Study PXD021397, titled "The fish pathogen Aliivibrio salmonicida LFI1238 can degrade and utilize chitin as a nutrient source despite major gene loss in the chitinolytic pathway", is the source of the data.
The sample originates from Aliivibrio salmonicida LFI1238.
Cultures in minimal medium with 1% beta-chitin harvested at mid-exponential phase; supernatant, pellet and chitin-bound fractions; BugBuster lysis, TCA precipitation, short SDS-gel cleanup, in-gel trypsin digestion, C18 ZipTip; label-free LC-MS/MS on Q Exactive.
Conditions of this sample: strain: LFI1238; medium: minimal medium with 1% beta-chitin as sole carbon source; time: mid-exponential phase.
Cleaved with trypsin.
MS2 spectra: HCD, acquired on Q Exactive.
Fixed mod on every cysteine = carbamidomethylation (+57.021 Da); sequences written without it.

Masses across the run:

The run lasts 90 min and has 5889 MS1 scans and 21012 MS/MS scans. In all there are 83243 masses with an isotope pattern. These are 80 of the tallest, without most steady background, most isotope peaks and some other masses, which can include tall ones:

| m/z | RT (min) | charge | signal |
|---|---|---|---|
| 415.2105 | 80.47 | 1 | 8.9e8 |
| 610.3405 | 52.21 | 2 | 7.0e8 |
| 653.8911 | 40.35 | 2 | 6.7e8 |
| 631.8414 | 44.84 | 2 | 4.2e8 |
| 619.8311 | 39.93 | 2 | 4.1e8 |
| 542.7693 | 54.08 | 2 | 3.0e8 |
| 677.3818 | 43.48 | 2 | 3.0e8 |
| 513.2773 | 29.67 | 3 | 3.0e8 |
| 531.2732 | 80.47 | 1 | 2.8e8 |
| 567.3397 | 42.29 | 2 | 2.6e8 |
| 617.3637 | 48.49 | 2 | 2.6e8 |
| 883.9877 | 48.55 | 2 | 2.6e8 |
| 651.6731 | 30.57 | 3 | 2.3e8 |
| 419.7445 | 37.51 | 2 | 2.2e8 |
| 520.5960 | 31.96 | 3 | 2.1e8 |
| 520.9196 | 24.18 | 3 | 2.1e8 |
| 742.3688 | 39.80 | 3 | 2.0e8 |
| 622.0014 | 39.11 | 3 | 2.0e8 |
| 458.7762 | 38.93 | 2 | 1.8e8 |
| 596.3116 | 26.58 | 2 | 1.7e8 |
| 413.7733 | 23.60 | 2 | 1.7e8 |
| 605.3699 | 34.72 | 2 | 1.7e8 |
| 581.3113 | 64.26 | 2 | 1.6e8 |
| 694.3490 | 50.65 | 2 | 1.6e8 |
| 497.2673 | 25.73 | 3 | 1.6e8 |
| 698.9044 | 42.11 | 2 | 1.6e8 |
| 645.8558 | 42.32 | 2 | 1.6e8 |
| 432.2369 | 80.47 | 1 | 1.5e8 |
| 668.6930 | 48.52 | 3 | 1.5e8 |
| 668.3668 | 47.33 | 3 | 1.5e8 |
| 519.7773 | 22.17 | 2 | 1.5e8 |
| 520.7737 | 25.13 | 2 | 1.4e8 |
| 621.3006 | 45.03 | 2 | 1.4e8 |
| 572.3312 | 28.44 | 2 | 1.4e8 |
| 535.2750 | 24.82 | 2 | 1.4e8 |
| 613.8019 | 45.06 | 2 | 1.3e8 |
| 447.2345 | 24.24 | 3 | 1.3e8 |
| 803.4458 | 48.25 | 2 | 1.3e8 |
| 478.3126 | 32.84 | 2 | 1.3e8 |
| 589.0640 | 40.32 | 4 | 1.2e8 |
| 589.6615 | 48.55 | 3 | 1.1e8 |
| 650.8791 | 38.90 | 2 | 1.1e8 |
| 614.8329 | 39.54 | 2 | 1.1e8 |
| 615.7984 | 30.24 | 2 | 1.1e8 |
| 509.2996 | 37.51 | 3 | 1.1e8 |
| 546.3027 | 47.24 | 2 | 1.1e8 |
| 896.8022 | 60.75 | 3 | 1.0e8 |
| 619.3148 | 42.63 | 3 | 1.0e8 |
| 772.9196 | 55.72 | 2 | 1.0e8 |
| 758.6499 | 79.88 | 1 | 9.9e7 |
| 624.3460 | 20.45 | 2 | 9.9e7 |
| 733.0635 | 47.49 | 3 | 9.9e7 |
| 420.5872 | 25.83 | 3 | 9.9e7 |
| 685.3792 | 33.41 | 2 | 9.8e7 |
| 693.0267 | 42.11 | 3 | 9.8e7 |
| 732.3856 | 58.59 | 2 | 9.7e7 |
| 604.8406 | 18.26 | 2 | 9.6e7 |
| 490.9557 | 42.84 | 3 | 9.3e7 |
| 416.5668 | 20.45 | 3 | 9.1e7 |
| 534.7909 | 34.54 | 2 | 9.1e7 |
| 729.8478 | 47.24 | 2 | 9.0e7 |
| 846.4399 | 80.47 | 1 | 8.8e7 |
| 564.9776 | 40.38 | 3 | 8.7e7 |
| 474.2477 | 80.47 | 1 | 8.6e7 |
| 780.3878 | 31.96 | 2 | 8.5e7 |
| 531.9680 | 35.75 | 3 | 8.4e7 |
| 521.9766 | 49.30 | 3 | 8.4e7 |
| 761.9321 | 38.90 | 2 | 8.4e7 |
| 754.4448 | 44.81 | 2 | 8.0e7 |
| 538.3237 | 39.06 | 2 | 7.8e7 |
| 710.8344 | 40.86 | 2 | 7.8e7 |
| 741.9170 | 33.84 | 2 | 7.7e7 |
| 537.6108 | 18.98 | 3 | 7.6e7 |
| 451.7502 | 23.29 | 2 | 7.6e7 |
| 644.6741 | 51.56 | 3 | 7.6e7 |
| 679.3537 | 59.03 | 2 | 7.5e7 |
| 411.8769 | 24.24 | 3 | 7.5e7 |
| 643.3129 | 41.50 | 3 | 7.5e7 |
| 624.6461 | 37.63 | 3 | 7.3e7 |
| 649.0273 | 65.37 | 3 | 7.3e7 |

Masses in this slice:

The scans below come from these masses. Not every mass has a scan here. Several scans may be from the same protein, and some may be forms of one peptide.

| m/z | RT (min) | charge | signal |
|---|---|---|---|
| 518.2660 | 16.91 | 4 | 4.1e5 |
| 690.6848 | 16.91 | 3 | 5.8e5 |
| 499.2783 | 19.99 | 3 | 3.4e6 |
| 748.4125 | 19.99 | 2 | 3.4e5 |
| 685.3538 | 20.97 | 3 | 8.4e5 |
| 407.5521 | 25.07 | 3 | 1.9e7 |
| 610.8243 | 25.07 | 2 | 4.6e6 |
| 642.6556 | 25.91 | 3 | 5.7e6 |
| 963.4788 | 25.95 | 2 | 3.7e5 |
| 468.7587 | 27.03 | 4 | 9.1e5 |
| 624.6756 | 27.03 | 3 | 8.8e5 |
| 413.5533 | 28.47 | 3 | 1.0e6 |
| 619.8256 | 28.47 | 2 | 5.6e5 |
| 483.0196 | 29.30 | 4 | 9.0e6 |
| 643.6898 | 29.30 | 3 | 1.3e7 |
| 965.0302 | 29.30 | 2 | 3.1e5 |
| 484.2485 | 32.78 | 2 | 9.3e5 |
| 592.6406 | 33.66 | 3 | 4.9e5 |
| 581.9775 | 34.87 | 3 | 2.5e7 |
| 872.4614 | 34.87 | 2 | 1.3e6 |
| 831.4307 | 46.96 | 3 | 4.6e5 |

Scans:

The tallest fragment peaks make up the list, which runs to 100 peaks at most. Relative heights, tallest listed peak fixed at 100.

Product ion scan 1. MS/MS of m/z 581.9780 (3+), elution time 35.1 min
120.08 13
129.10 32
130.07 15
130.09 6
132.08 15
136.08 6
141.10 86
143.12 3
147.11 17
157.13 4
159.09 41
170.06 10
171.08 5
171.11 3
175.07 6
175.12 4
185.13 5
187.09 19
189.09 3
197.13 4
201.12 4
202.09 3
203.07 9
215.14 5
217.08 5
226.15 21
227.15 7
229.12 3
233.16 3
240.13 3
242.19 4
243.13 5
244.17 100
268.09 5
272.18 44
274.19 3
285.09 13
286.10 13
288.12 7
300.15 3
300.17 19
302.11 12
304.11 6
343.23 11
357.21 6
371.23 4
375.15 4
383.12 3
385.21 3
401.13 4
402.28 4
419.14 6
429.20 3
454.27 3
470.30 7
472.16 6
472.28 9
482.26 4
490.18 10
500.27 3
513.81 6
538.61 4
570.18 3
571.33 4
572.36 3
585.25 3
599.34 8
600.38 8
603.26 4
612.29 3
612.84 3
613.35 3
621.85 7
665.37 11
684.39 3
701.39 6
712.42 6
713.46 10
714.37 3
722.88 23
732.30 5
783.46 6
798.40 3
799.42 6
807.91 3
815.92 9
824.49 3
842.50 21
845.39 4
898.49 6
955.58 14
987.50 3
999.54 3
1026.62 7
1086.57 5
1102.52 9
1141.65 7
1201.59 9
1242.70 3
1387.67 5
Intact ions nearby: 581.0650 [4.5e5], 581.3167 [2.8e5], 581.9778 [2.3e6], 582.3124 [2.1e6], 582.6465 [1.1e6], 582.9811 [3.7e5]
Labelled peaks:
- 147.11: y1 +K
- 244.17: y2 +P
- 343.23: y3 +V
- 472.28: y4 +E
- 713.46: y6 +LK
- 842.50: y7 +E
- 955.58: y8 +L
- 1026.62: y9 +A
- 513.81: y9++
- 1141.65: y10 +D
- 571.33: y10++
- 1242.70: y11 +T
- 621.85: y11++
- 665.37: y12++ +S
- 722.88: y13++ +D
- 815.92: y14++ +W
- 300.17: b2 +IW
- 129.10: y1-H2O
- 130.09: y1-NH3
- 226.15: y2-H2O
- 454.27: y4-H2O
- 824.49: y7-H2O
- 612.84: y11-H2O++
- 714.37: y13-NH3++
- 272.18: a2
- 157.13: internal AL-CO
- 171.08: internal ST-H2O
- 175.07: internal DS-CO
- 185.13: internal AL
- 189.09: internal ST
- 197.13: internal VP
- 201.12: internal EV-CO
- 203.07: internal DS
- 215.14: internal LE-CO
- 217.08: internal TD
- 229.12: internal EV
- 242.19: internal LK
- 243.13: internal LE
- 286.10: internal DST-H2O
- 288.12: internal TDA
- 300.15: internal DAL
- 302.11: internal WD
- 304.11: internal DST
- 357.21: internal KEV
- 371.23: internal ELK
- 375.15: internal STDA
- 419.14: internal DSTD
- 429.20: internal DALE
- 470.30: internal LKEV
- 500.27: internal ELKE
- 159.09: imm W
Candidates, best first:
* IWDSTDALELKEVPK (secure)

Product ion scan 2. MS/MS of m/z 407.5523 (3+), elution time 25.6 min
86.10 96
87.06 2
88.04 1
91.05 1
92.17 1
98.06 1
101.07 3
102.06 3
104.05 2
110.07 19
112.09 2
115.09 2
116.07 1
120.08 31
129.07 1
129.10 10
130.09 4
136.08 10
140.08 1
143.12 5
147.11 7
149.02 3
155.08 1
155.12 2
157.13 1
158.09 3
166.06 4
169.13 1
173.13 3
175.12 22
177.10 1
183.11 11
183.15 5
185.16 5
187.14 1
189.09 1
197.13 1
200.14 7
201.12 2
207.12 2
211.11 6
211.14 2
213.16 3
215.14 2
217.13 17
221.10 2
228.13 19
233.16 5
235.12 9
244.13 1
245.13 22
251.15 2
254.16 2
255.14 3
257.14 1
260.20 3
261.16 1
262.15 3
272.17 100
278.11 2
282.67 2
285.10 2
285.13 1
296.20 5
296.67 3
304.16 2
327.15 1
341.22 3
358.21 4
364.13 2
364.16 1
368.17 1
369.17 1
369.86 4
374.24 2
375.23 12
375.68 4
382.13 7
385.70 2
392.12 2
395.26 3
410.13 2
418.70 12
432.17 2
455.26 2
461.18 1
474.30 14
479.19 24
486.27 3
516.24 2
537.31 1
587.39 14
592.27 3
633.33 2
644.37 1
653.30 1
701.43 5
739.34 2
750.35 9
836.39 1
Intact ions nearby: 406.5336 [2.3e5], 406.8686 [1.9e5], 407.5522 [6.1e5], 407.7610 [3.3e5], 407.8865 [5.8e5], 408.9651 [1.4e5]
Labelled peaks:
- 175.12: y1 +R
- 272.17: y2 +P
- 516.24: y4 +ED
- 653.30: y5 +H
- 327.15: y5++
- 750.35: y6 +P
- 375.68: y6++
- 369.86: y9+++ +PFI
- 211.14: b2 +LP
- 358.21: b3 +F
- 158.09: y1-NH3
- 254.16: y2-H2O
- 255.14: y2-NH3
- 183.15: a2
- 207.12: internal PH-CO
- 217.13: internal PF-CO
- 233.16: internal FI-CO
- 235.12: internal PH
- 245.13: internal PF
- 261.16: internal FI
- 364.13: internal HED-H2O
- 364.16: internal PHE
- 382.13: internal HED
- 455.26: internal PFIP
- 479.19: internal PHED
- 86.10: imm L/I
- 88.04: imm D
- 102.06: imm E
- 110.07: imm H
- 112.09: imm R-NH3
- 120.08: imm F
Candidates, best first:
* LPFIPHEDPR (secure)

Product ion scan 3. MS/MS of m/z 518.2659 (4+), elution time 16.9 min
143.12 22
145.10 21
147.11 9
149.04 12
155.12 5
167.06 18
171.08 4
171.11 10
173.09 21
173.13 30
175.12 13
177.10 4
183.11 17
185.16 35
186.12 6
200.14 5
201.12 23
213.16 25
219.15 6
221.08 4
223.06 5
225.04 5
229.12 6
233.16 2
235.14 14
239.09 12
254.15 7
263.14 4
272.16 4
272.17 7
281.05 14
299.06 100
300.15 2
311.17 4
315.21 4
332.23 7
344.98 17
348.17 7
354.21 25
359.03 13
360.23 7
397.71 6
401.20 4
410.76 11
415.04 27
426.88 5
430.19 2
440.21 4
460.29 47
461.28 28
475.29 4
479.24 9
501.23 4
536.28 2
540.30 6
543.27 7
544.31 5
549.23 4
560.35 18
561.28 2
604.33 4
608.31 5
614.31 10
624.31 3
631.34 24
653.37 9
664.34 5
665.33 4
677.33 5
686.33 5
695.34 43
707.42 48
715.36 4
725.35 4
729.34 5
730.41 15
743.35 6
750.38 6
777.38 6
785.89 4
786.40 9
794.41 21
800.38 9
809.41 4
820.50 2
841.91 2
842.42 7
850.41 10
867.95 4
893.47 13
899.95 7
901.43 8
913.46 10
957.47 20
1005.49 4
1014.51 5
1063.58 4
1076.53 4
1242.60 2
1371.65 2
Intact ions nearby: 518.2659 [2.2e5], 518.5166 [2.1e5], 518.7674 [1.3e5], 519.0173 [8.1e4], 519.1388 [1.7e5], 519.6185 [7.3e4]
Labelled peaks:
- 147.11: y1 +K
- 332.23: y3 +GK
- 608.31: y5 +M[+15.9949]E
- 695.34: y6 +S
- 348.17: y6++
- 794.41: y7 +V
- 397.71: y7++
- 957.47: y8 +Y
- 479.24: y8++
- 1242.60: y11 +DGI
- 1371.65: y12 +E
- 686.33: y12++
- 750.38: y13++ +K
- 785.89: y14++ +A
- 850.41: y15++ +E
- 899.95: y16++ +V
- 201.12: b2 +VT
- 272.16: b3 +A
- 315.21: y3-NH3
- 544.31: y5-CH4SO
- 631.34: y6-CH4SO
- 677.33: y6-H2O
- 730.41: y7-CH4SO
- 777.38: y7-NH3
- 893.47: y8-CH4SO
- 1063.58: y10-CH4SO
- 867.95: y16-CH4SO++
- 183.11: b2-H2O
- 254.15: b3-H2O
- 173.13: a2
- 300.15: internal AVE
- 401.20: internal TAVE
- 430.19: internal KEDG
Candidates, best first:
* VTAVEAKEDGIYVSM[+15.9949]EGKK (secure)

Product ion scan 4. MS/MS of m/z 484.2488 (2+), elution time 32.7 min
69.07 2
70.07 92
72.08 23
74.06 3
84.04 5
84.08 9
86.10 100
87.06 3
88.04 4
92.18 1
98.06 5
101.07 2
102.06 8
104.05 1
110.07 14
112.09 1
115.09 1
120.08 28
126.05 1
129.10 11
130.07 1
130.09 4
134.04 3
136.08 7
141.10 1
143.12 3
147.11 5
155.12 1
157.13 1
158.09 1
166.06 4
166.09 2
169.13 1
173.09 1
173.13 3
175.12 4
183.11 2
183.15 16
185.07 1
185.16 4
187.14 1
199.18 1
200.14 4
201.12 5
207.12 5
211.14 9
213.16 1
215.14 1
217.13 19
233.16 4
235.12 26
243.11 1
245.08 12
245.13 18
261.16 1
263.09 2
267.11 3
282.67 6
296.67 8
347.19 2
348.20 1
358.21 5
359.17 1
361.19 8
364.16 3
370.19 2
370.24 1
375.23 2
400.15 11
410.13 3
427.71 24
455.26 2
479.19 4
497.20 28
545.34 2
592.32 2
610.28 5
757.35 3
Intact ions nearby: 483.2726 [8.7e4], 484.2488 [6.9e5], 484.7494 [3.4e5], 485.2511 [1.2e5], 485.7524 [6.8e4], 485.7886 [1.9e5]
Against scan 2, the neutral mass is about 253.15 Da lighter. Shared peaks include scan 2's b2 and b3. Moved by the same mass: scan 2's y4 to 263.09 (y2 here), y5 to 400.15 (y3 here), y6 to 497.20 (y4 here).
Labelled peaks:
- 134.04: y1 +D
- 263.09: y2 +E
- 400.15: y3 +H
- 497.20: y4 +P
- 610.28: y5 +I
- 757.35: y6 +F
- 427.71: y7++ +P
- 211.14: b2 +LP
- 358.21: b3 +F
- 245.08: y2-H2O
- 479.19: y4-H2O
- 183.15: a2
- 207.12: internal PH-CO
- 217.13: internal PF-CO
- 233.16: internal FI-CO
- 235.12: internal PH
- 245.13: internal PF
- 261.16: internal FI
- 267.11: internal HE
- 348.20: internal IPH
- 364.16: internal PHE
- 455.26: internal PFIP
- 592.32: internal PFIPH
- 70.07: imm P
- 84.04: imm E-H2O
- 86.10: imm L/I
- 88.04: imm D
- 102.06: imm E
- 110.07: imm H
- 120.08: imm F
Candidates, best first:
* LPFIPHED (secure)

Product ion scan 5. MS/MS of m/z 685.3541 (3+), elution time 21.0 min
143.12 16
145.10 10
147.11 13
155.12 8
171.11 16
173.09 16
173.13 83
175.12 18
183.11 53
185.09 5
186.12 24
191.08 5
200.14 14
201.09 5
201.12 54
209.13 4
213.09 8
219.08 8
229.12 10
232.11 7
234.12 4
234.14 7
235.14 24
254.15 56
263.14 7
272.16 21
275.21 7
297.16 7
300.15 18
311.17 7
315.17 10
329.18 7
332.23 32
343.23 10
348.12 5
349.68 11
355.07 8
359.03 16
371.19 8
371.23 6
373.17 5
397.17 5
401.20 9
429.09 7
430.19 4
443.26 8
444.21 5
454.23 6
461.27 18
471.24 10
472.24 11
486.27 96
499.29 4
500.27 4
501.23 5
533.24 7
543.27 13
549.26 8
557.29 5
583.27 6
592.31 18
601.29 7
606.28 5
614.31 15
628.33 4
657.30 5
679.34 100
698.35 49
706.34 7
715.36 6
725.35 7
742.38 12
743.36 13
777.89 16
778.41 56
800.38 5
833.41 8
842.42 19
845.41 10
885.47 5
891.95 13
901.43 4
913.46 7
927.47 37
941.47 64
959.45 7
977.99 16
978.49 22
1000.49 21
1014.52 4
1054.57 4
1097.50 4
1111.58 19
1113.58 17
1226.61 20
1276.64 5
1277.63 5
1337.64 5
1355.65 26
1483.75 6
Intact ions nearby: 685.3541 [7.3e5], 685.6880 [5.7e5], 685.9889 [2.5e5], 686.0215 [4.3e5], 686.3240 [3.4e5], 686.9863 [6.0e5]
Relative to scan 3, the neutral mass is about 15.99 Da lighter. The peaks in common include that scan's b2, b3, y1 and y3. Moved by the same mass, divided by the ion's charge: that scan's y5 to 592.31, y6 to 679.34, y7 to 778.41, y8 to 941.47, y8++ to 471.24.
Labelled peaks:
- 147.11: y1 +K
- 275.21: y2 +K
- 332.23: y3 +G
- 461.27: y4 +E
- 592.31: y5 +M
- 679.34: y6 +S
- 778.41: y7 +V
- 941.47: y8 +Y
- 471.24: y8++
- 1111.58: y10 +GI
- 1226.61: y11 +D
- 1355.65: y12 +E
- 1483.75: y13 +K
- 742.38: y13++
- 777.89: y14++ +A
- 842.42: y15++ +E
- 891.95: y16++ +V
- 927.47: y17++ +A
- 977.99: y18++ +T
- 201.12: b2 +VT
- 272.16: b3 +A
- 371.23: b4 +V
- 500.27: b5 +E
- 472.24: b9++
- 1000.49: b10 +G
- 1113.58: b11 +I
- 557.29: b11++
- 1276.64: b12 +Y
- 443.26: y4-H2O
- 1337.64: y12-H2O
- 833.41: y15-H2O++
- 183.11: b2-H2O
- 254.15: b3-H2O
- 173.13: a2
- 343.23: a4
- 143.12: internal AV-CO
- 145.10: internal TA-CO
- 171.11: internal AV
- 173.09: internal TA
- 186.12: internal GK
- 191.08: internal SM-CO
- 200.14: internal AK
- 201.09: internal EA
- 219.08: internal SM
- 229.12: internal VE
- 235.14: internal YV-CO
- 263.14: internal YV
- 300.15: internal AVE
- 311.17: internal EAK-H2O
- 329.18: internal EAK
- 348.12: internal SME
- 371.19: internal AVEA
- 373.17: internal KED
- 401.20: internal TAVE
- 430.19: internal KEDG
- 444.21: internal AKED
- 978.49: y18++ isotope
- 1277.63: b12 isotope
Candidates, best first:
* VTAVEAKEDGIYVSMEGKK (secure)
Likely also present: TVNHMKDEAANFPDPVDR [z=3] - y1 175.12, b3 315.17, y4 486.27, b5 583.27, y5 601.29, y6 698.35, y7 845.41, y8 959.45, b10 1097.50

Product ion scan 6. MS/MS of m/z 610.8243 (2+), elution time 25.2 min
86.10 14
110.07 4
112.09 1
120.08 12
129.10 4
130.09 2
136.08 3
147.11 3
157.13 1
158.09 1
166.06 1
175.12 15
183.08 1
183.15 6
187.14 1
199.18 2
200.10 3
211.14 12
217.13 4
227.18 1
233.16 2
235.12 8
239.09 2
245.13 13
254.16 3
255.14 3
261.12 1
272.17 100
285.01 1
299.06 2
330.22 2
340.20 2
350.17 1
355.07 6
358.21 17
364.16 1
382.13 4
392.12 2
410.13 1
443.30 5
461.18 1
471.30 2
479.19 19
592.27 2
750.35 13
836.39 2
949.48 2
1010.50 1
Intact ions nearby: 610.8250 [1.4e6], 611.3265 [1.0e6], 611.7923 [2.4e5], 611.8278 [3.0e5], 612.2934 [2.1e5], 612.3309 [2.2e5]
The same neutral mass as scan 2, at another charge and at about the same time. Recurring here: scan 2's b2, b3, y1, y2 and y6.
Labelled peaks:
- 175.12: y1 +R
- 272.17: y2 +P
- 750.35: y6
- 1010.50: y8 +FI
- 211.14: b2 +LP
- 358.21: b3 +F
- 471.30: b4 +I
- 949.48: b8
- 158.09: y1-NH3
- 254.16: y2-H2O
- 255.14: y2-NH3
- 340.20: b3-H2O
- 183.15: a2
- 330.22: a3
- 443.30: a4
- 217.13: internal PF-CO
- 235.12: internal PH
- 245.13: internal PF
- 364.16: internal PHE
- 382.13: internal HED
- 479.19: internal PHED
- 86.10: imm L/I
- 110.07: imm H
- 112.09: imm R-NH3
- 120.08: imm F
Candidates, best first:
* LPFIPHEDPR (secure)

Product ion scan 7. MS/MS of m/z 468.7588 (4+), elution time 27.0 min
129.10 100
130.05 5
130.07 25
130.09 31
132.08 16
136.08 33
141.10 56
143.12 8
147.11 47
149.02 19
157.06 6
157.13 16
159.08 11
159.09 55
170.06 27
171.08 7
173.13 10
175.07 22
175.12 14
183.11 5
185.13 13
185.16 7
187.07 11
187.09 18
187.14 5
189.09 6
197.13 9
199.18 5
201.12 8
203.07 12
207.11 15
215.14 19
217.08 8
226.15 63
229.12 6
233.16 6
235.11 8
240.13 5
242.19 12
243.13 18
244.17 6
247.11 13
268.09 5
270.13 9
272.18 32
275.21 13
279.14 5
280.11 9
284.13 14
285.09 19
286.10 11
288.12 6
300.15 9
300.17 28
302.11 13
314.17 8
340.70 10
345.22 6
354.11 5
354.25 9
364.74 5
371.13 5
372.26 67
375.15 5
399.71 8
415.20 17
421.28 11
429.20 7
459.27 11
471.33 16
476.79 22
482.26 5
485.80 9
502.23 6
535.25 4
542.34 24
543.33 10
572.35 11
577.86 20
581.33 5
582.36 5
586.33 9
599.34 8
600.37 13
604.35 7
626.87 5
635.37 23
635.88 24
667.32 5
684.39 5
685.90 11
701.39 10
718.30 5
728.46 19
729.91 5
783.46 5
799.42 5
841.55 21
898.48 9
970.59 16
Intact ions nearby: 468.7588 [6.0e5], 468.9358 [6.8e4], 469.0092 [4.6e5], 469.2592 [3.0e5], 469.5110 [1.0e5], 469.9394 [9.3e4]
Against scan 1, this peptide measures about 128.09 Da heavier. Recurring here: scan 1's b2 and y1. Moved by the same mass: scan 1's y2 to 372.26 (y3 here), y3 to 471.33 (y4 here), y4 to 600.37 (y5 here), y6 to 841.55 (y7 here), y7 to 970.59 (y8 here).
Labelled peaks:
- 147.11: y1 +K
- 275.21: y2 +K
- 372.26: y3 +P
- 471.33: y4 +V
- 600.37: y5 +E
- 728.46: y6 +K
- 364.74: y6++
- 841.55: y7 +L
- 421.28: y7++
- 970.59: y8 +E
- 485.80: y8++
- 542.34: y9++ +L
- 577.86: y10++ +A
- 635.37: y11++ +D
- 685.90: y12++ +T
- 300.17: b2 +IW
- 415.20: b3 +D
- 502.23: b4 +S
- 718.30: b6 +TD
- 129.10: y1-H2O
- 130.09: y1-NH3
- 354.25: y3-H2O
- 582.36: y5-H2O
- 476.79: y8-H2O++
- 272.18: a2
- 288.12: internal TDA
- 300.15: internal DAL
- 314.17: internal ALE
- 375.15: internal STDA
- 429.20: internal DALE
- 159.09: imm W
- 635.88: y11++ isotope
Candidates, best first:
* IWDSTDALELKEVPKK (secure)

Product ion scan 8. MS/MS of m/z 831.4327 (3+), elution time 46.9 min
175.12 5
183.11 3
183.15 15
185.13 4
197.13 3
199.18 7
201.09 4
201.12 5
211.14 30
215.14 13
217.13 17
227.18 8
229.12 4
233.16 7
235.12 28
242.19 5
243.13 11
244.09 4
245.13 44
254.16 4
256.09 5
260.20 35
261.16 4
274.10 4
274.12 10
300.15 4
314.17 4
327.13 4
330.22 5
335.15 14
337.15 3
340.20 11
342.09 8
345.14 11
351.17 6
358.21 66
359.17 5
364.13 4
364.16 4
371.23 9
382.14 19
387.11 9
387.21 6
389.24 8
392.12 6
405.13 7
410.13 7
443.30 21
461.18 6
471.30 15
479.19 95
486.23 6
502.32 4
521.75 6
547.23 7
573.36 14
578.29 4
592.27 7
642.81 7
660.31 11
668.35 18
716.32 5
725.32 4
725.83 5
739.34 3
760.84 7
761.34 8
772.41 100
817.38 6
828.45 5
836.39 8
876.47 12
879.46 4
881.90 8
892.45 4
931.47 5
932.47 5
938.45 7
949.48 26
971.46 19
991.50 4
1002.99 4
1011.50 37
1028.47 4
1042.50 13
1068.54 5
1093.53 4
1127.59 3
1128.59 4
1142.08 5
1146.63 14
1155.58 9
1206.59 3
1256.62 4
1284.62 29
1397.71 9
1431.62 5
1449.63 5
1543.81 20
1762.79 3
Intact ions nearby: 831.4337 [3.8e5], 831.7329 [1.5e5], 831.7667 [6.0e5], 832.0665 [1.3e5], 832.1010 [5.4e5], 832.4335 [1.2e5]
Relative to scan 2, this peptide measures about 1271.64 Da heavier. Recurring here: scan 2's b2 and b3. Moved by the same mass, divided by the ion's charge: that scan's y2 to 1543.81 (y13 here), y6++ to 1011.50 (y17++ here).
Labelled peaks:
- 260.20: y2 +LK
- 389.24: y3 +E
- 502.32: y4 +L
- 573.36: y5 +A
- 876.47: y8 +STD
- 991.50: y9 +D
- 1543.81: y13
- 772.41: y13++
- 1011.50: y17++
- 211.14: b2 +LP
- 358.21: b3 +F
- 471.30: b4 +I
- 949.48: b8
- 242.19: y2-H2O
- 371.23: y3-H2O
- 1002.99: y17-NH3++
- 340.20: b3-H2O
- 931.47: b8-H2O
- 183.15: a2
- 330.22: a3
- 443.30: a4
- 300.15: internal DAL
- 314.17: internal ALE
- 364.13: internal HED-H2O
- 364.16: internal PHE
- 382.14: internal HED
- 479.19: internal PHED
- 668.35: internal PRIWD
- 932.47: b8-H2O isotope
Candidates, best first:
* LPFIPHEDPRIWDSTDALELK (secure)

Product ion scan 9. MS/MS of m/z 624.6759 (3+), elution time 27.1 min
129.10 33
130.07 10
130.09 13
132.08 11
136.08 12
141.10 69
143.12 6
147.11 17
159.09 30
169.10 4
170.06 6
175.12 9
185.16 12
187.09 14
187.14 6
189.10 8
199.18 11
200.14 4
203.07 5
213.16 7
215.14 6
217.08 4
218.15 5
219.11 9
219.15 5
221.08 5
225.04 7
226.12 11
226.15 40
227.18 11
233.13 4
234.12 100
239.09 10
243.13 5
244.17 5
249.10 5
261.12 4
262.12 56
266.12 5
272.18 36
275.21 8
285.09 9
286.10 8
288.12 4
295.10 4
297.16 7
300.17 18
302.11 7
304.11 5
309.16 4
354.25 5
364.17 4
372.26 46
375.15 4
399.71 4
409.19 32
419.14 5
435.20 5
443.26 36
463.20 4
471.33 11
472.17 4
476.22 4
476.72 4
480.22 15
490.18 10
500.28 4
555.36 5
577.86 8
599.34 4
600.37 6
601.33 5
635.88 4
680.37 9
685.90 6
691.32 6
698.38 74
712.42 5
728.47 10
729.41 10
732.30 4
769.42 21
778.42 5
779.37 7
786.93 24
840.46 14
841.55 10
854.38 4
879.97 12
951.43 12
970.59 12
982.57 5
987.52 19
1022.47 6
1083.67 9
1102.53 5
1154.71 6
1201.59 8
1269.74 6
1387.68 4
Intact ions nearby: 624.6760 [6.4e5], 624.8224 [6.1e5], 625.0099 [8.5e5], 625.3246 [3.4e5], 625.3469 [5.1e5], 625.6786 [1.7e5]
The same neutral mass as scan 7, in a different charge state and at about the same time. Shared peaks include scan 7's y3, y4, y5, y6, y7, y8, y10++ and y12++.
Labelled peaks:
- 147.11: y1 +K
- 275.21: y2 +K
- 372.26: y3 +P
- 471.33: y4 +V
- 600.37: y5 +E
- 728.47: y6 +K
- 841.55: y7 +L
- 970.59: y8 +E
- 1083.67: y9 +L
- 1154.71: y10 +A
- 577.86: y10++
- 1269.74: y11 +D
- 685.90: y12++ +T
- 729.41: y13++ +S
- 786.93: y14++ +D
- 879.97: y15++ +W
- 300.17: b2 +IW
- 129.10: y1-H2O
- 130.09: y1-NH3
- 354.25: y3-H2O
- 272.18: a2
- 286.10: internal DST-H2O
- 288.12: internal TDA
- 304.11: internal DST
- 375.15: internal STDA
- 419.14: internal DSTD
- 159.09: imm W
Candidates, best first:
* IWDSTDALELKEVPKK (secure)

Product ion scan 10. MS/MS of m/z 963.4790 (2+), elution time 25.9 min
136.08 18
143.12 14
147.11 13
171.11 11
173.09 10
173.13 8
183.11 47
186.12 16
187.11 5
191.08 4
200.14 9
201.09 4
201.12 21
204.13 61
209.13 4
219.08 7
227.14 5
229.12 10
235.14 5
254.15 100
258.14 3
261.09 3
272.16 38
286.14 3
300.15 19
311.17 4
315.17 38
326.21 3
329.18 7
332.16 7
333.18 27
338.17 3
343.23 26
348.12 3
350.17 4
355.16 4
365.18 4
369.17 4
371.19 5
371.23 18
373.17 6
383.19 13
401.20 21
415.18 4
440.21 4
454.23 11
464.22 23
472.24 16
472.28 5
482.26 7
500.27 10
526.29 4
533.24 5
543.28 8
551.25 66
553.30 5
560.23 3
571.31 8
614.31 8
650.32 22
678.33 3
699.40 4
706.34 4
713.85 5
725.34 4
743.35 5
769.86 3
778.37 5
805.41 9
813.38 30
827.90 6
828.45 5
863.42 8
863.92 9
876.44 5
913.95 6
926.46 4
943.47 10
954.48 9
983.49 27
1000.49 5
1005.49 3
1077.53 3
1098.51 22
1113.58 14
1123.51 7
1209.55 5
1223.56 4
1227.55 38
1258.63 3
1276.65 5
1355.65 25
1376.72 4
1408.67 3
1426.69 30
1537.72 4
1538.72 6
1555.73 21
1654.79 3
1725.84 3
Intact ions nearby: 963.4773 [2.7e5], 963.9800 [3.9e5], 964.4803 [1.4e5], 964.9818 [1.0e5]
Against scan 5, the neutral mass is about 128.10 Da lighter. Recurring here: that scan's b3, b4, b5, b9++, b10, b11, b12 and y1. Shifted by that mass: that scan's y3 to 204.13 (y2 here), y4 to 333.18 (y3 here), y5 to 464.22 (y4 here), y6 to 551.25 (y5 here), y7 to 650.32 (y6 here).
Labelled peaks:
- 147.11: y1 +K
- 204.13: y2 +G
- 333.18: y3 +E
- 464.22: y4 +M
- 551.25: y5 +S
- 650.32: y6 +V
- 813.38: y7 +Y
- 926.46: y8 +I
- 983.49: y9 +G
- 1098.51: y10 +D
- 1227.55: y11 +E
- 1355.65: y12 +K
- 678.33: y12++
- 1426.69: y13 +A
- 713.85: y13++
- 1555.73: y14 +E
- 778.37: y14++
- 1654.79: y15 +V
- 827.90: y15++
- 1725.84: y16 +A
- 863.42: y16++
- 913.95: y17++ +T
- 201.12: b2 +VT
- 272.16: b3 +A
- 371.23: b4 +V
- 500.27: b5 +E
- 571.31: b6 +A
- 699.40: b7 +K
- 828.45: b8 +E
- 943.47: b9 +D
- 472.24: b9++
- 1000.49: b10 +G
- 1113.58: b11 +I
- 1276.65: b12 +Y
- 186.12: y2-H2O
- 187.11: y2-NH3
- 315.17: y3-H2O
- 533.24: y5-H2O
- 1209.55: y11-H2O
- 1408.67: y13-H2O
- 1537.72: y14-H2O
- 183.11: b2-H2O
- 254.15: b3-H2O
- 482.26: b5-H2O
- 553.30: b6-H2O
- 1258.63: b12-H2O
- 173.13: a2
- 343.23: a4
- 472.28: a5
- 954.48: prec-H2O++
- 143.12: internal AV-CO
- 171.11: internal AV
- 173.09: internal TA
- 191.08: internal SM-CO
- 200.14: internal AK
- 201.09: internal EA
- 219.08: internal SM
- 229.12: internal VE
- 258.14: internal KE
- 261.09: internal ME
- 286.14: internal DGI
- 300.15: internal AVE
- 311.17: internal EAK-H2O
- 329.18: internal EAK
- 332.16: internal YVS-H2O
- 348.12: internal SME
- 350.17: internal YVS
- 355.16: internal KED-H2O
- 371.19: internal AVEA
- 373.17: internal KED
- 401.20: internal TAVE
- 415.18: internal EDGI
- 136.08: imm Y
- 863.92: y16++ isotope
- 1538.72: y14-H2O isotope
Candidates, best first:
* VTAVEAKEDGIYVSMEGK (secure)

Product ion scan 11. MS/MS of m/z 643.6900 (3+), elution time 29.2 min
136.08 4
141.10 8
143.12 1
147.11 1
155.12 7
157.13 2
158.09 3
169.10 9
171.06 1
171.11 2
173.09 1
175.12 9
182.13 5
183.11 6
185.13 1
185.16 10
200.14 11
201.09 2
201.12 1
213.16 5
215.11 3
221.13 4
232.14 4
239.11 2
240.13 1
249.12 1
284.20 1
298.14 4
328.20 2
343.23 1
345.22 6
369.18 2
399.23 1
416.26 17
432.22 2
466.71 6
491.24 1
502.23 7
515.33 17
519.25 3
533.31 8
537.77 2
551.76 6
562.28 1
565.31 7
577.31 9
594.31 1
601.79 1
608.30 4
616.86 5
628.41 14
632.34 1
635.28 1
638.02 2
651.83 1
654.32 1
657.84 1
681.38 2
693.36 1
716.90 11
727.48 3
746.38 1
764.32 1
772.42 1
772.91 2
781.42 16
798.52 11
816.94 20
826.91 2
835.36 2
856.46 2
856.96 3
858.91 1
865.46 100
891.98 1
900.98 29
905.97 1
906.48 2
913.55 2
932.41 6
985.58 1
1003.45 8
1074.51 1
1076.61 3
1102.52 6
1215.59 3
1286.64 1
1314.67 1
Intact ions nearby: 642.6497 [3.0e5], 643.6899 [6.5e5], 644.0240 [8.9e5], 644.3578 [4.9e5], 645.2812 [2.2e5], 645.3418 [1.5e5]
Labelled peaks:
- 175.12: y1 +R
- 232.14: y2 +G
- 345.22: y3 +I
- 416.26: y4 +A
- 515.33: y5 +V
- 628.41: y6 +L
- 727.48: y7 +V
- 798.52: y8 +A
- 913.55: y9 +D
- 1076.61: y10 +Y
- 616.86: y11++ +R
- 681.38: y12++ +E
- 716.90: y13++ +A
- 781.42: y14++ +E
- 816.94: y15++ +A
- 865.46: y16++ +P
- 577.31: y16+++
- 900.98: y17++ +A
- 200.14: b2 +KA
- 601.79: b11++
- 158.09: y1-NH3
- 215.11: y2-NH3
- 328.20: y3-NH3
- 399.23: y4-NH3
- 772.42: y14-H2O++
- 856.46: y16-H2O++
- 856.96: y16-NH3++
- 891.98: y17-H2O++
- 182.13: b2-H2O
- 183.11: b2-NH3
- 240.13: b5-H2O++
- 638.02: prec-NH3+++
- 141.10: internal AP-CO
- 143.12: internal AV-CO
- 157.13: internal AI-CO
- 169.10: internal AP
- 171.11: internal AV
- 173.09: internal AE-CO
- 185.13: internal AI
- 185.16: internal VL-CO
- 201.09: internal AE
- 213.16: internal VL
- 284.20: internal AVL
- 298.14: internal PAE
- 369.18: internal APAE
- 654.32: internal PAEAER
- 136.08: imm Y
- 772.91: y14-H2O++ isotope
Candidates, best first:
* KAPAEAERYDAVLVAIGR (secure)

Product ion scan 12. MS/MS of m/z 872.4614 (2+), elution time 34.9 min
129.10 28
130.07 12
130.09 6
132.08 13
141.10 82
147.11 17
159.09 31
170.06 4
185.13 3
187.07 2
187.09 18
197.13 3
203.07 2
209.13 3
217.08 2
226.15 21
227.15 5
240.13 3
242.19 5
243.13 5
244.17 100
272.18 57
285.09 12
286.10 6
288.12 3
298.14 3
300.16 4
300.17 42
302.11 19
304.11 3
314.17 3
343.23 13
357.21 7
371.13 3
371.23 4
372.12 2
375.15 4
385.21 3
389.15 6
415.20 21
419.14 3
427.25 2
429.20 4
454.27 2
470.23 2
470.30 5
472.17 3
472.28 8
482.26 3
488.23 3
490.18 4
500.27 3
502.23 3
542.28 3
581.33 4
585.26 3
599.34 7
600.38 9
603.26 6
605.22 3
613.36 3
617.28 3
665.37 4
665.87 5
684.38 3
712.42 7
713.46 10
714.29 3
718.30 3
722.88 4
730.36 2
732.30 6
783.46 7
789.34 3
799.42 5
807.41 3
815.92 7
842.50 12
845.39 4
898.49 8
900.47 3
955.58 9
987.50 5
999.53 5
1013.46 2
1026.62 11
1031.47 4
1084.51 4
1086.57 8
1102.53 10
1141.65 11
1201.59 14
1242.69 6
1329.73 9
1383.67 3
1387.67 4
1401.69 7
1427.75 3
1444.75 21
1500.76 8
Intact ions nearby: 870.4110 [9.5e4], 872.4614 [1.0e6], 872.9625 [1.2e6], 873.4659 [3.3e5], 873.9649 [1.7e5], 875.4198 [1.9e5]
The same neutral mass as scan 1, in a different charge state and at about the same time. The peaks in common include that scan's y7, y8, y9, y10, y11, y12++, y13++ and y14++.
Labelled peaks:
- 147.11: y1 +K
- 244.17: y2 +P
- 343.23: y3 +V
- 472.28: y4 +E
- 600.38: y5 +K
- 713.46: y6 +L
- 842.50: y7 +E
- 955.58: y8 +L
- 1026.62: y9 +A
- 1141.65: y10 +D
- 1242.69: y11 +T
- 1329.73: y12 +S
- 665.37: y12++
- 1444.75: y13 +D
- 722.88: y13++
- 815.92: y14++ +W
- 300.17: b2 +IW
- 415.20: b3 +D
- 502.23: b4 +S
- 718.30: b6 +TD
- 789.34: b7 +A
- 1031.47: b9 +LE
- 1401.69: b12 +LKE
- 1500.76: b13 +V
- 129.10: y1-H2O
- 130.09: y1-NH3
- 226.15: y2-H2O
- 454.27: y4-H2O
- 807.41: y14-NH3++
- 1013.46: b9-H2O
- 1383.67: b12-H2O
- 272.18: a2
- 185.13: internal AL
- 187.07: internal DA
- 197.13: internal VP
- 203.07: internal DS
- 217.08: internal TD
- 242.19: internal LK
- 243.13: internal LE
- 286.10: internal DST-H2O
- 288.12: internal TDA
- 300.16: internal DAL
- 302.11: internal WD
- 304.11: internal DST
- 314.17: internal ALE
- 357.21: internal KEV
- 371.13: internal WDS-H2O
- 371.23: internal ELK
- 375.15: internal STDA
- 389.15: internal WDS
- 419.14: internal DSTD
- 427.25: internal ALEL
- 429.20: internal DALE
- 470.30: internal LKEV
- 500.27: internal ELKE
- 159.09: imm W
- 665.87: y12++ isotope
Candidates, best first:
* IWDSTDALELKEVPK (secure)

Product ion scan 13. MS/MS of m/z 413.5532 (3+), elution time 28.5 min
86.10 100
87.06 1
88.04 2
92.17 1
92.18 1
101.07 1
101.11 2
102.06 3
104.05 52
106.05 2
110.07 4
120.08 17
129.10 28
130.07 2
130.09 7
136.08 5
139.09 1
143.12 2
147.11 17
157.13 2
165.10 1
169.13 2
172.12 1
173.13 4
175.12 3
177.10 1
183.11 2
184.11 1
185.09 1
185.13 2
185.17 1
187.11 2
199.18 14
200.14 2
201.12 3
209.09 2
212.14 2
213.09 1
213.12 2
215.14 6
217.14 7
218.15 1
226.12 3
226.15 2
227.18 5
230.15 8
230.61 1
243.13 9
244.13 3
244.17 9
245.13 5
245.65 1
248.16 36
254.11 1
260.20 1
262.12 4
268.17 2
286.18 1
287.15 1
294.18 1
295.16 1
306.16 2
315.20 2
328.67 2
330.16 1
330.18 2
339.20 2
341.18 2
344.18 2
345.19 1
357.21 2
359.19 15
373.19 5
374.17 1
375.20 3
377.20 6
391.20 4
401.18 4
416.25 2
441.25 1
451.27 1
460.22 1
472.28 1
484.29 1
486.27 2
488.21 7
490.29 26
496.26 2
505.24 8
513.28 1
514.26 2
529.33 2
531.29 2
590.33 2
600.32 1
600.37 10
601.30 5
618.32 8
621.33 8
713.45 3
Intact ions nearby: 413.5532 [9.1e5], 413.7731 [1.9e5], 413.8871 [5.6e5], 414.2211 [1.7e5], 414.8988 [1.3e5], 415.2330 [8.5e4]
Labelled peaks:
- 147.11: y1 +K
- 248.16: y2 +T
- 377.20: y3 +E
- 490.29: y4 +L
- 245.65: y4++
- 621.33: y5 +M
- 244.13: b2 +DK
- 391.20: b3 +F
- 505.24: b4 +N
- 618.32: b5 +L
- 129.10: y1-H2O
- 130.09: y1-NH3
- 230.15: y2-H2O
- 359.19: y3-H2O
- 472.28: y4-H2O
- 226.12: b2-H2O
- 373.19: b3-H2O
- 374.17: b3-NH3
- 488.21: b4-NH3
- 600.32: b5-H2O
- 601.30: b5-NH3
- 88.04: a1
- 590.33: a5
- 215.14: internal LE-CO
- 217.14: internal LM-CO
- 243.13: internal LE
- 245.13: internal LM
- 262.12: internal FN
- 344.18: internal LET
- 375.20: internal FNL
- 86.10: imm L/I
- 87.06: imm N
- 101.11: imm K
- 102.06: imm E
- 104.05: imm M
- 120.08: imm F
Candidates, best first:
* DKFNLMLETK (secure)
Likely also present: ILAITAPK [z=2] - b2 227.18, y2 244.17, y3 315.20, y4 416.25, y5 529.33, y6 600.37, y7 713.45

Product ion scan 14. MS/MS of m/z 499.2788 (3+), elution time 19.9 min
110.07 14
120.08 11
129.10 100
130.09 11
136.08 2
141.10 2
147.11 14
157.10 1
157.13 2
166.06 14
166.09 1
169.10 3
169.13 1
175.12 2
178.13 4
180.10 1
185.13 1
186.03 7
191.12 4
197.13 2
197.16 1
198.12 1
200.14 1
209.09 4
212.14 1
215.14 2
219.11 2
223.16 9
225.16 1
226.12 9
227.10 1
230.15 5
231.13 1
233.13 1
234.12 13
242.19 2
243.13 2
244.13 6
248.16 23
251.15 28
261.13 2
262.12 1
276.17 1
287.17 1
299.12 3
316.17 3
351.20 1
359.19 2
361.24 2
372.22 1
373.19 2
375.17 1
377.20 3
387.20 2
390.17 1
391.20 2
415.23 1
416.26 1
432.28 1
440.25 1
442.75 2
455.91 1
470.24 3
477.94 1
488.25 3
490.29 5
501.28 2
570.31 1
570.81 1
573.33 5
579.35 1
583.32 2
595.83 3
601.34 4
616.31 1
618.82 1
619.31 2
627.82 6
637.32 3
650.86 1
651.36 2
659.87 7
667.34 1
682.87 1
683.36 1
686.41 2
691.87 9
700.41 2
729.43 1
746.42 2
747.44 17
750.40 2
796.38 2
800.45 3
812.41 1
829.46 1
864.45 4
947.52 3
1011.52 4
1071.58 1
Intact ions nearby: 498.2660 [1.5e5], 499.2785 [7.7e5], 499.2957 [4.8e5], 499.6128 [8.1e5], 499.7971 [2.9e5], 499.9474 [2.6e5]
Relative to scan 13, this peptide measures about 257.18 Da heavier. Recurring here: scan 13's y1, y2, y3 and y4.
Labelled peaks:
- 147.11: y1 +K
- 248.16: y2 +T
- 377.20: y3 +E
- 490.29: y4 +L
- 637.32: y5 +M[+15.9949]
- 750.40: y6 +L
- 864.45: y7 +N
- 1011.52: y8 +F
- 570.31: y9++ +K
- 627.82: y10++ +D
- 691.87: y11++ +K
- 242.19: b2 +IK
- 746.42: b6
- 129.10: y1-H2O
- 130.09: y1-NH3
- 230.15: y2-H2O
- 231.13: y2-NH3
- 359.19: y3-H2O
- 180.10: y3-H2O++
- 573.33: y5-CH4SO
- 619.31: y5-H2O
- 686.41: y6-CH4SO
- 800.45: y7-CH4SO
- 947.52: y8-CH4SO
- 595.83: y10-CH4SO++
- 618.82: y10-H2O++
- 659.87: y11-CH4SO++
- 682.87: y11-H2O++
- 683.36: y11-NH3++
- 225.16: b2-NH3
- 477.94: prec-CH4SO+++
- 372.22: internal KDK
- 375.17: internal NLM[+15.9949]
- 390.17: internal M[+15.9949]LE
- 391.20: internal DKF
- 488.25: internal NLM[+15.9949]L
- 120.08: imm F
- 570.81: y9++ isotope
Candidates, best first:
* IKDKFNLM[+15.9949]LETK (secure)
Likely also present: LHPAFATLK [z=2] - b2 251.15, y3 361.24, y4 432.28, y5 579.35, y7 747.44

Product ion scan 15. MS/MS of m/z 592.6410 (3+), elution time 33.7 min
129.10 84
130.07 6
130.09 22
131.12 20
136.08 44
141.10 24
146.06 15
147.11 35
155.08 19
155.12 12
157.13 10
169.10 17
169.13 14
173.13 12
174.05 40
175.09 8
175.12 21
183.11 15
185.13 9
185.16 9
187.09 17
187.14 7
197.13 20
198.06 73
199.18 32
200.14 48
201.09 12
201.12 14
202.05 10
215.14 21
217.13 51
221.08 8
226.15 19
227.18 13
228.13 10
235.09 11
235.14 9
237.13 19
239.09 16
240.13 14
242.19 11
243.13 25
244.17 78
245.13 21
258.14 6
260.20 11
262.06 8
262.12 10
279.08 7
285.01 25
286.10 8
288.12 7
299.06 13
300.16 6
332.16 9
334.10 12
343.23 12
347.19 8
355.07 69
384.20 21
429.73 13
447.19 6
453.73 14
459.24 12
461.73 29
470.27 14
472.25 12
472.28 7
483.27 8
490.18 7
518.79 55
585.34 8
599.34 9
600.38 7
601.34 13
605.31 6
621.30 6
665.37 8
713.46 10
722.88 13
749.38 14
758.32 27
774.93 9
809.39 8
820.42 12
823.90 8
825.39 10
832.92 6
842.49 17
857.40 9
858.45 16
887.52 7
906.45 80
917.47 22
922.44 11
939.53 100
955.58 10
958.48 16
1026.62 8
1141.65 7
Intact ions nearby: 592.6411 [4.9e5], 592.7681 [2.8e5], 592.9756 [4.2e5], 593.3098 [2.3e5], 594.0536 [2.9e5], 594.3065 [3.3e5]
Labelled peaks:
- 147.11: y1 +K
- 244.17: y2 +P
- 343.23: y3 +V
- 472.28: y4 +E
- 600.38: y5 +K
- 713.46: y6 +L
- 955.58: y8 +LE
- 1026.62: y9 +A
- 1141.65: y10 +D
- 665.37: y12++ +ST
- 722.88: y13++ +D
- 332.16: b2 +IW[+31.9898]
- 447.19: b3 +D
- 129.10: y1-H2O
- 130.09: y1-NH3
- 226.15: y2-H2O
Candidates, best first:
* IW[+31.9898]DSTDALELKEVPK (uncertain)

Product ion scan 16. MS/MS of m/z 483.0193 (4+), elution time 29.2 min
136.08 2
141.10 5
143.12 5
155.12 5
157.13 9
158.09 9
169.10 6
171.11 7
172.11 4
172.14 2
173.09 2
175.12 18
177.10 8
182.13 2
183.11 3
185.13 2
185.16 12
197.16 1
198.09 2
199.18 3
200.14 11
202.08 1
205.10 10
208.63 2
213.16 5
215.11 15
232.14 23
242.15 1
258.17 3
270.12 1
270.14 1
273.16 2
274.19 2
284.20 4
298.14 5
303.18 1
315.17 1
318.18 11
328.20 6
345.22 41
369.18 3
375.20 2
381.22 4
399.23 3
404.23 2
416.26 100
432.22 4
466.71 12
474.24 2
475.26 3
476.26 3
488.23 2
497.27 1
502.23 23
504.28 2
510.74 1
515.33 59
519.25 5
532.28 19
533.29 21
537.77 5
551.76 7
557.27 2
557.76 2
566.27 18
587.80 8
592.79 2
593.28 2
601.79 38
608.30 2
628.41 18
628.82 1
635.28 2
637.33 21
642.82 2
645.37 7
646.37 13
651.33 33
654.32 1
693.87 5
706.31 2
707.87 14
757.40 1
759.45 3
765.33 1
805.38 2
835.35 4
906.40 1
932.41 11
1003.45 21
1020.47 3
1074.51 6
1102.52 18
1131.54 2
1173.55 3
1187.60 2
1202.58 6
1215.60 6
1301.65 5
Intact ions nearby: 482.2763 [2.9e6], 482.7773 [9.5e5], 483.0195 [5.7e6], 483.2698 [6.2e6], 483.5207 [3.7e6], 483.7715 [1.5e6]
The same neutral mass as scan 11, in a different charge state and at about the same time. Shared peaks include that scan's b2, b11++, y1, y2, y3, y4, y5 and y6.
Labelled peaks:
- 175.12: y1 +R
- 232.14: y2 +G
- 345.22: y3 +I
- 416.26: y4 +A
- 208.63: y4++
- 515.33: y5 +V
- 258.17: y5++
- 628.41: y6 +L
- 200.14: b2 +KA
- 497.27: b5 +PAE
- 1131.54: b10
- 566.27: b10++
- 1202.58: b11 +A
- 601.79: b11++
- 1301.65: b12 +V
- 651.33: b12++
- 707.87: b13++ +L
- 757.40: b14++ +V
- 158.09: y1-NH3
- 215.11: y2-NH3
- 328.20: y3-NH3
- 399.23: y4-NH3
- 182.13: b2-H2O
- 183.11: b2-NH3
- 557.27: b10-H2O++
- 557.76: b10-NH3++
- 592.79: b11-H2O++
- 593.28: b11-NH3++
- 642.82: b12-NH3++
- 172.14: a2
- 141.10: internal AP-CO
- 143.12: internal AV-CO
- 157.13: internal AI-CO
- 169.10: internal AP
- 171.11: internal AV
- 185.13: internal AI
- 185.16: internal VL-CO
- 213.16: internal VL
- 242.15: internal AIG
- 284.20: internal AVL
- 298.14: internal PAE
- 369.18: internal APAE
- 654.32: internal PAEAER
- 136.08: imm Y
Candidates, best first:
* KAPAEAERYDAVLVAIGR (secure)
Likely also present: GFLLGATAGR [z=2] - b2 205.10, y3 303.18, b3 318.18, y4 404.23, y5 475.26, y6 532.28, y7 645.37

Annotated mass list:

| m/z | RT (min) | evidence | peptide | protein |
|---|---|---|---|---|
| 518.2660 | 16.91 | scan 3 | VTAVEAKEDGIYVSM[+15.9949]EGKK | lpdA |
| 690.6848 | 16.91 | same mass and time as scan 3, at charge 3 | VTAVEAKEDGIYVSM[+15.9949]EGKK | lpdA |
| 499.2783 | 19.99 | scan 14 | IKDKFNLM[+15.9949]LETK | lpdA |
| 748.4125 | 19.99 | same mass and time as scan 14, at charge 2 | IKDKFNLM[+15.9949]LETK | lpdA |
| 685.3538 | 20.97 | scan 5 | VTAVEAKEDGIYVSMEGKK | lpdA |
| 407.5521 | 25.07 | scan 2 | LPFIPHEDPR | lpdA |
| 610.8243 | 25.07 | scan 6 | LPFIPHEDPR | lpdA |
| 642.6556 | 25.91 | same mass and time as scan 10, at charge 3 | VTAVEAKEDGIYVSMEGK | lpdA |
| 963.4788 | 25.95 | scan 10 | VTAVEAKEDGIYVSMEGK | lpdA |
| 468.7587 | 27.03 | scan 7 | IWDSTDALELKEVPKK | lpdA |
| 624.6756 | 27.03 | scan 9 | IWDSTDALELKEVPKK | lpdA |
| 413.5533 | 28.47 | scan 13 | DKFNLMLETK | lpdA |
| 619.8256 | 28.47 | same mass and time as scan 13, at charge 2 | DKFNLMLETK | lpdA |
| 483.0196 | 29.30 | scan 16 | KAPAEAERYDAVLVAIGR | lpdA |
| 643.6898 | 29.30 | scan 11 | KAPAEAERYDAVLVAIGR | lpdA |
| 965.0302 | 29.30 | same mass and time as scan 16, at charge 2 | KAPAEAERYDAVLVAIGR | lpdA |
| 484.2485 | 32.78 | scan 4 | LPFIPHED | lpdA |
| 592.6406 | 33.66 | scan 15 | IW[+31.9898]DSTDALELKEVPK (only a guess) | lpdA, if the peptide is right |
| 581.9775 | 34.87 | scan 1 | IWDSTDALELKEVPK | lpdA |
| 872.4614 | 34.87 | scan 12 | IWDSTDALELKEVPK | lpdA |
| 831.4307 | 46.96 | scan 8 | LPFIPHEDPRIWDSTDALELK | lpdA |

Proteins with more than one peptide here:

- Scans 1, 2, 3, 4, 5, 6, 7, 8, 9, 10, 11, 12, 13, 14 and 16: 10 peptides of Dihydrolipoyl dehydrogenase (lpdA, B6ELF5). These scans cover residues 152-177 and 226-273 of its 475 residues. Scan 15 may belong here too.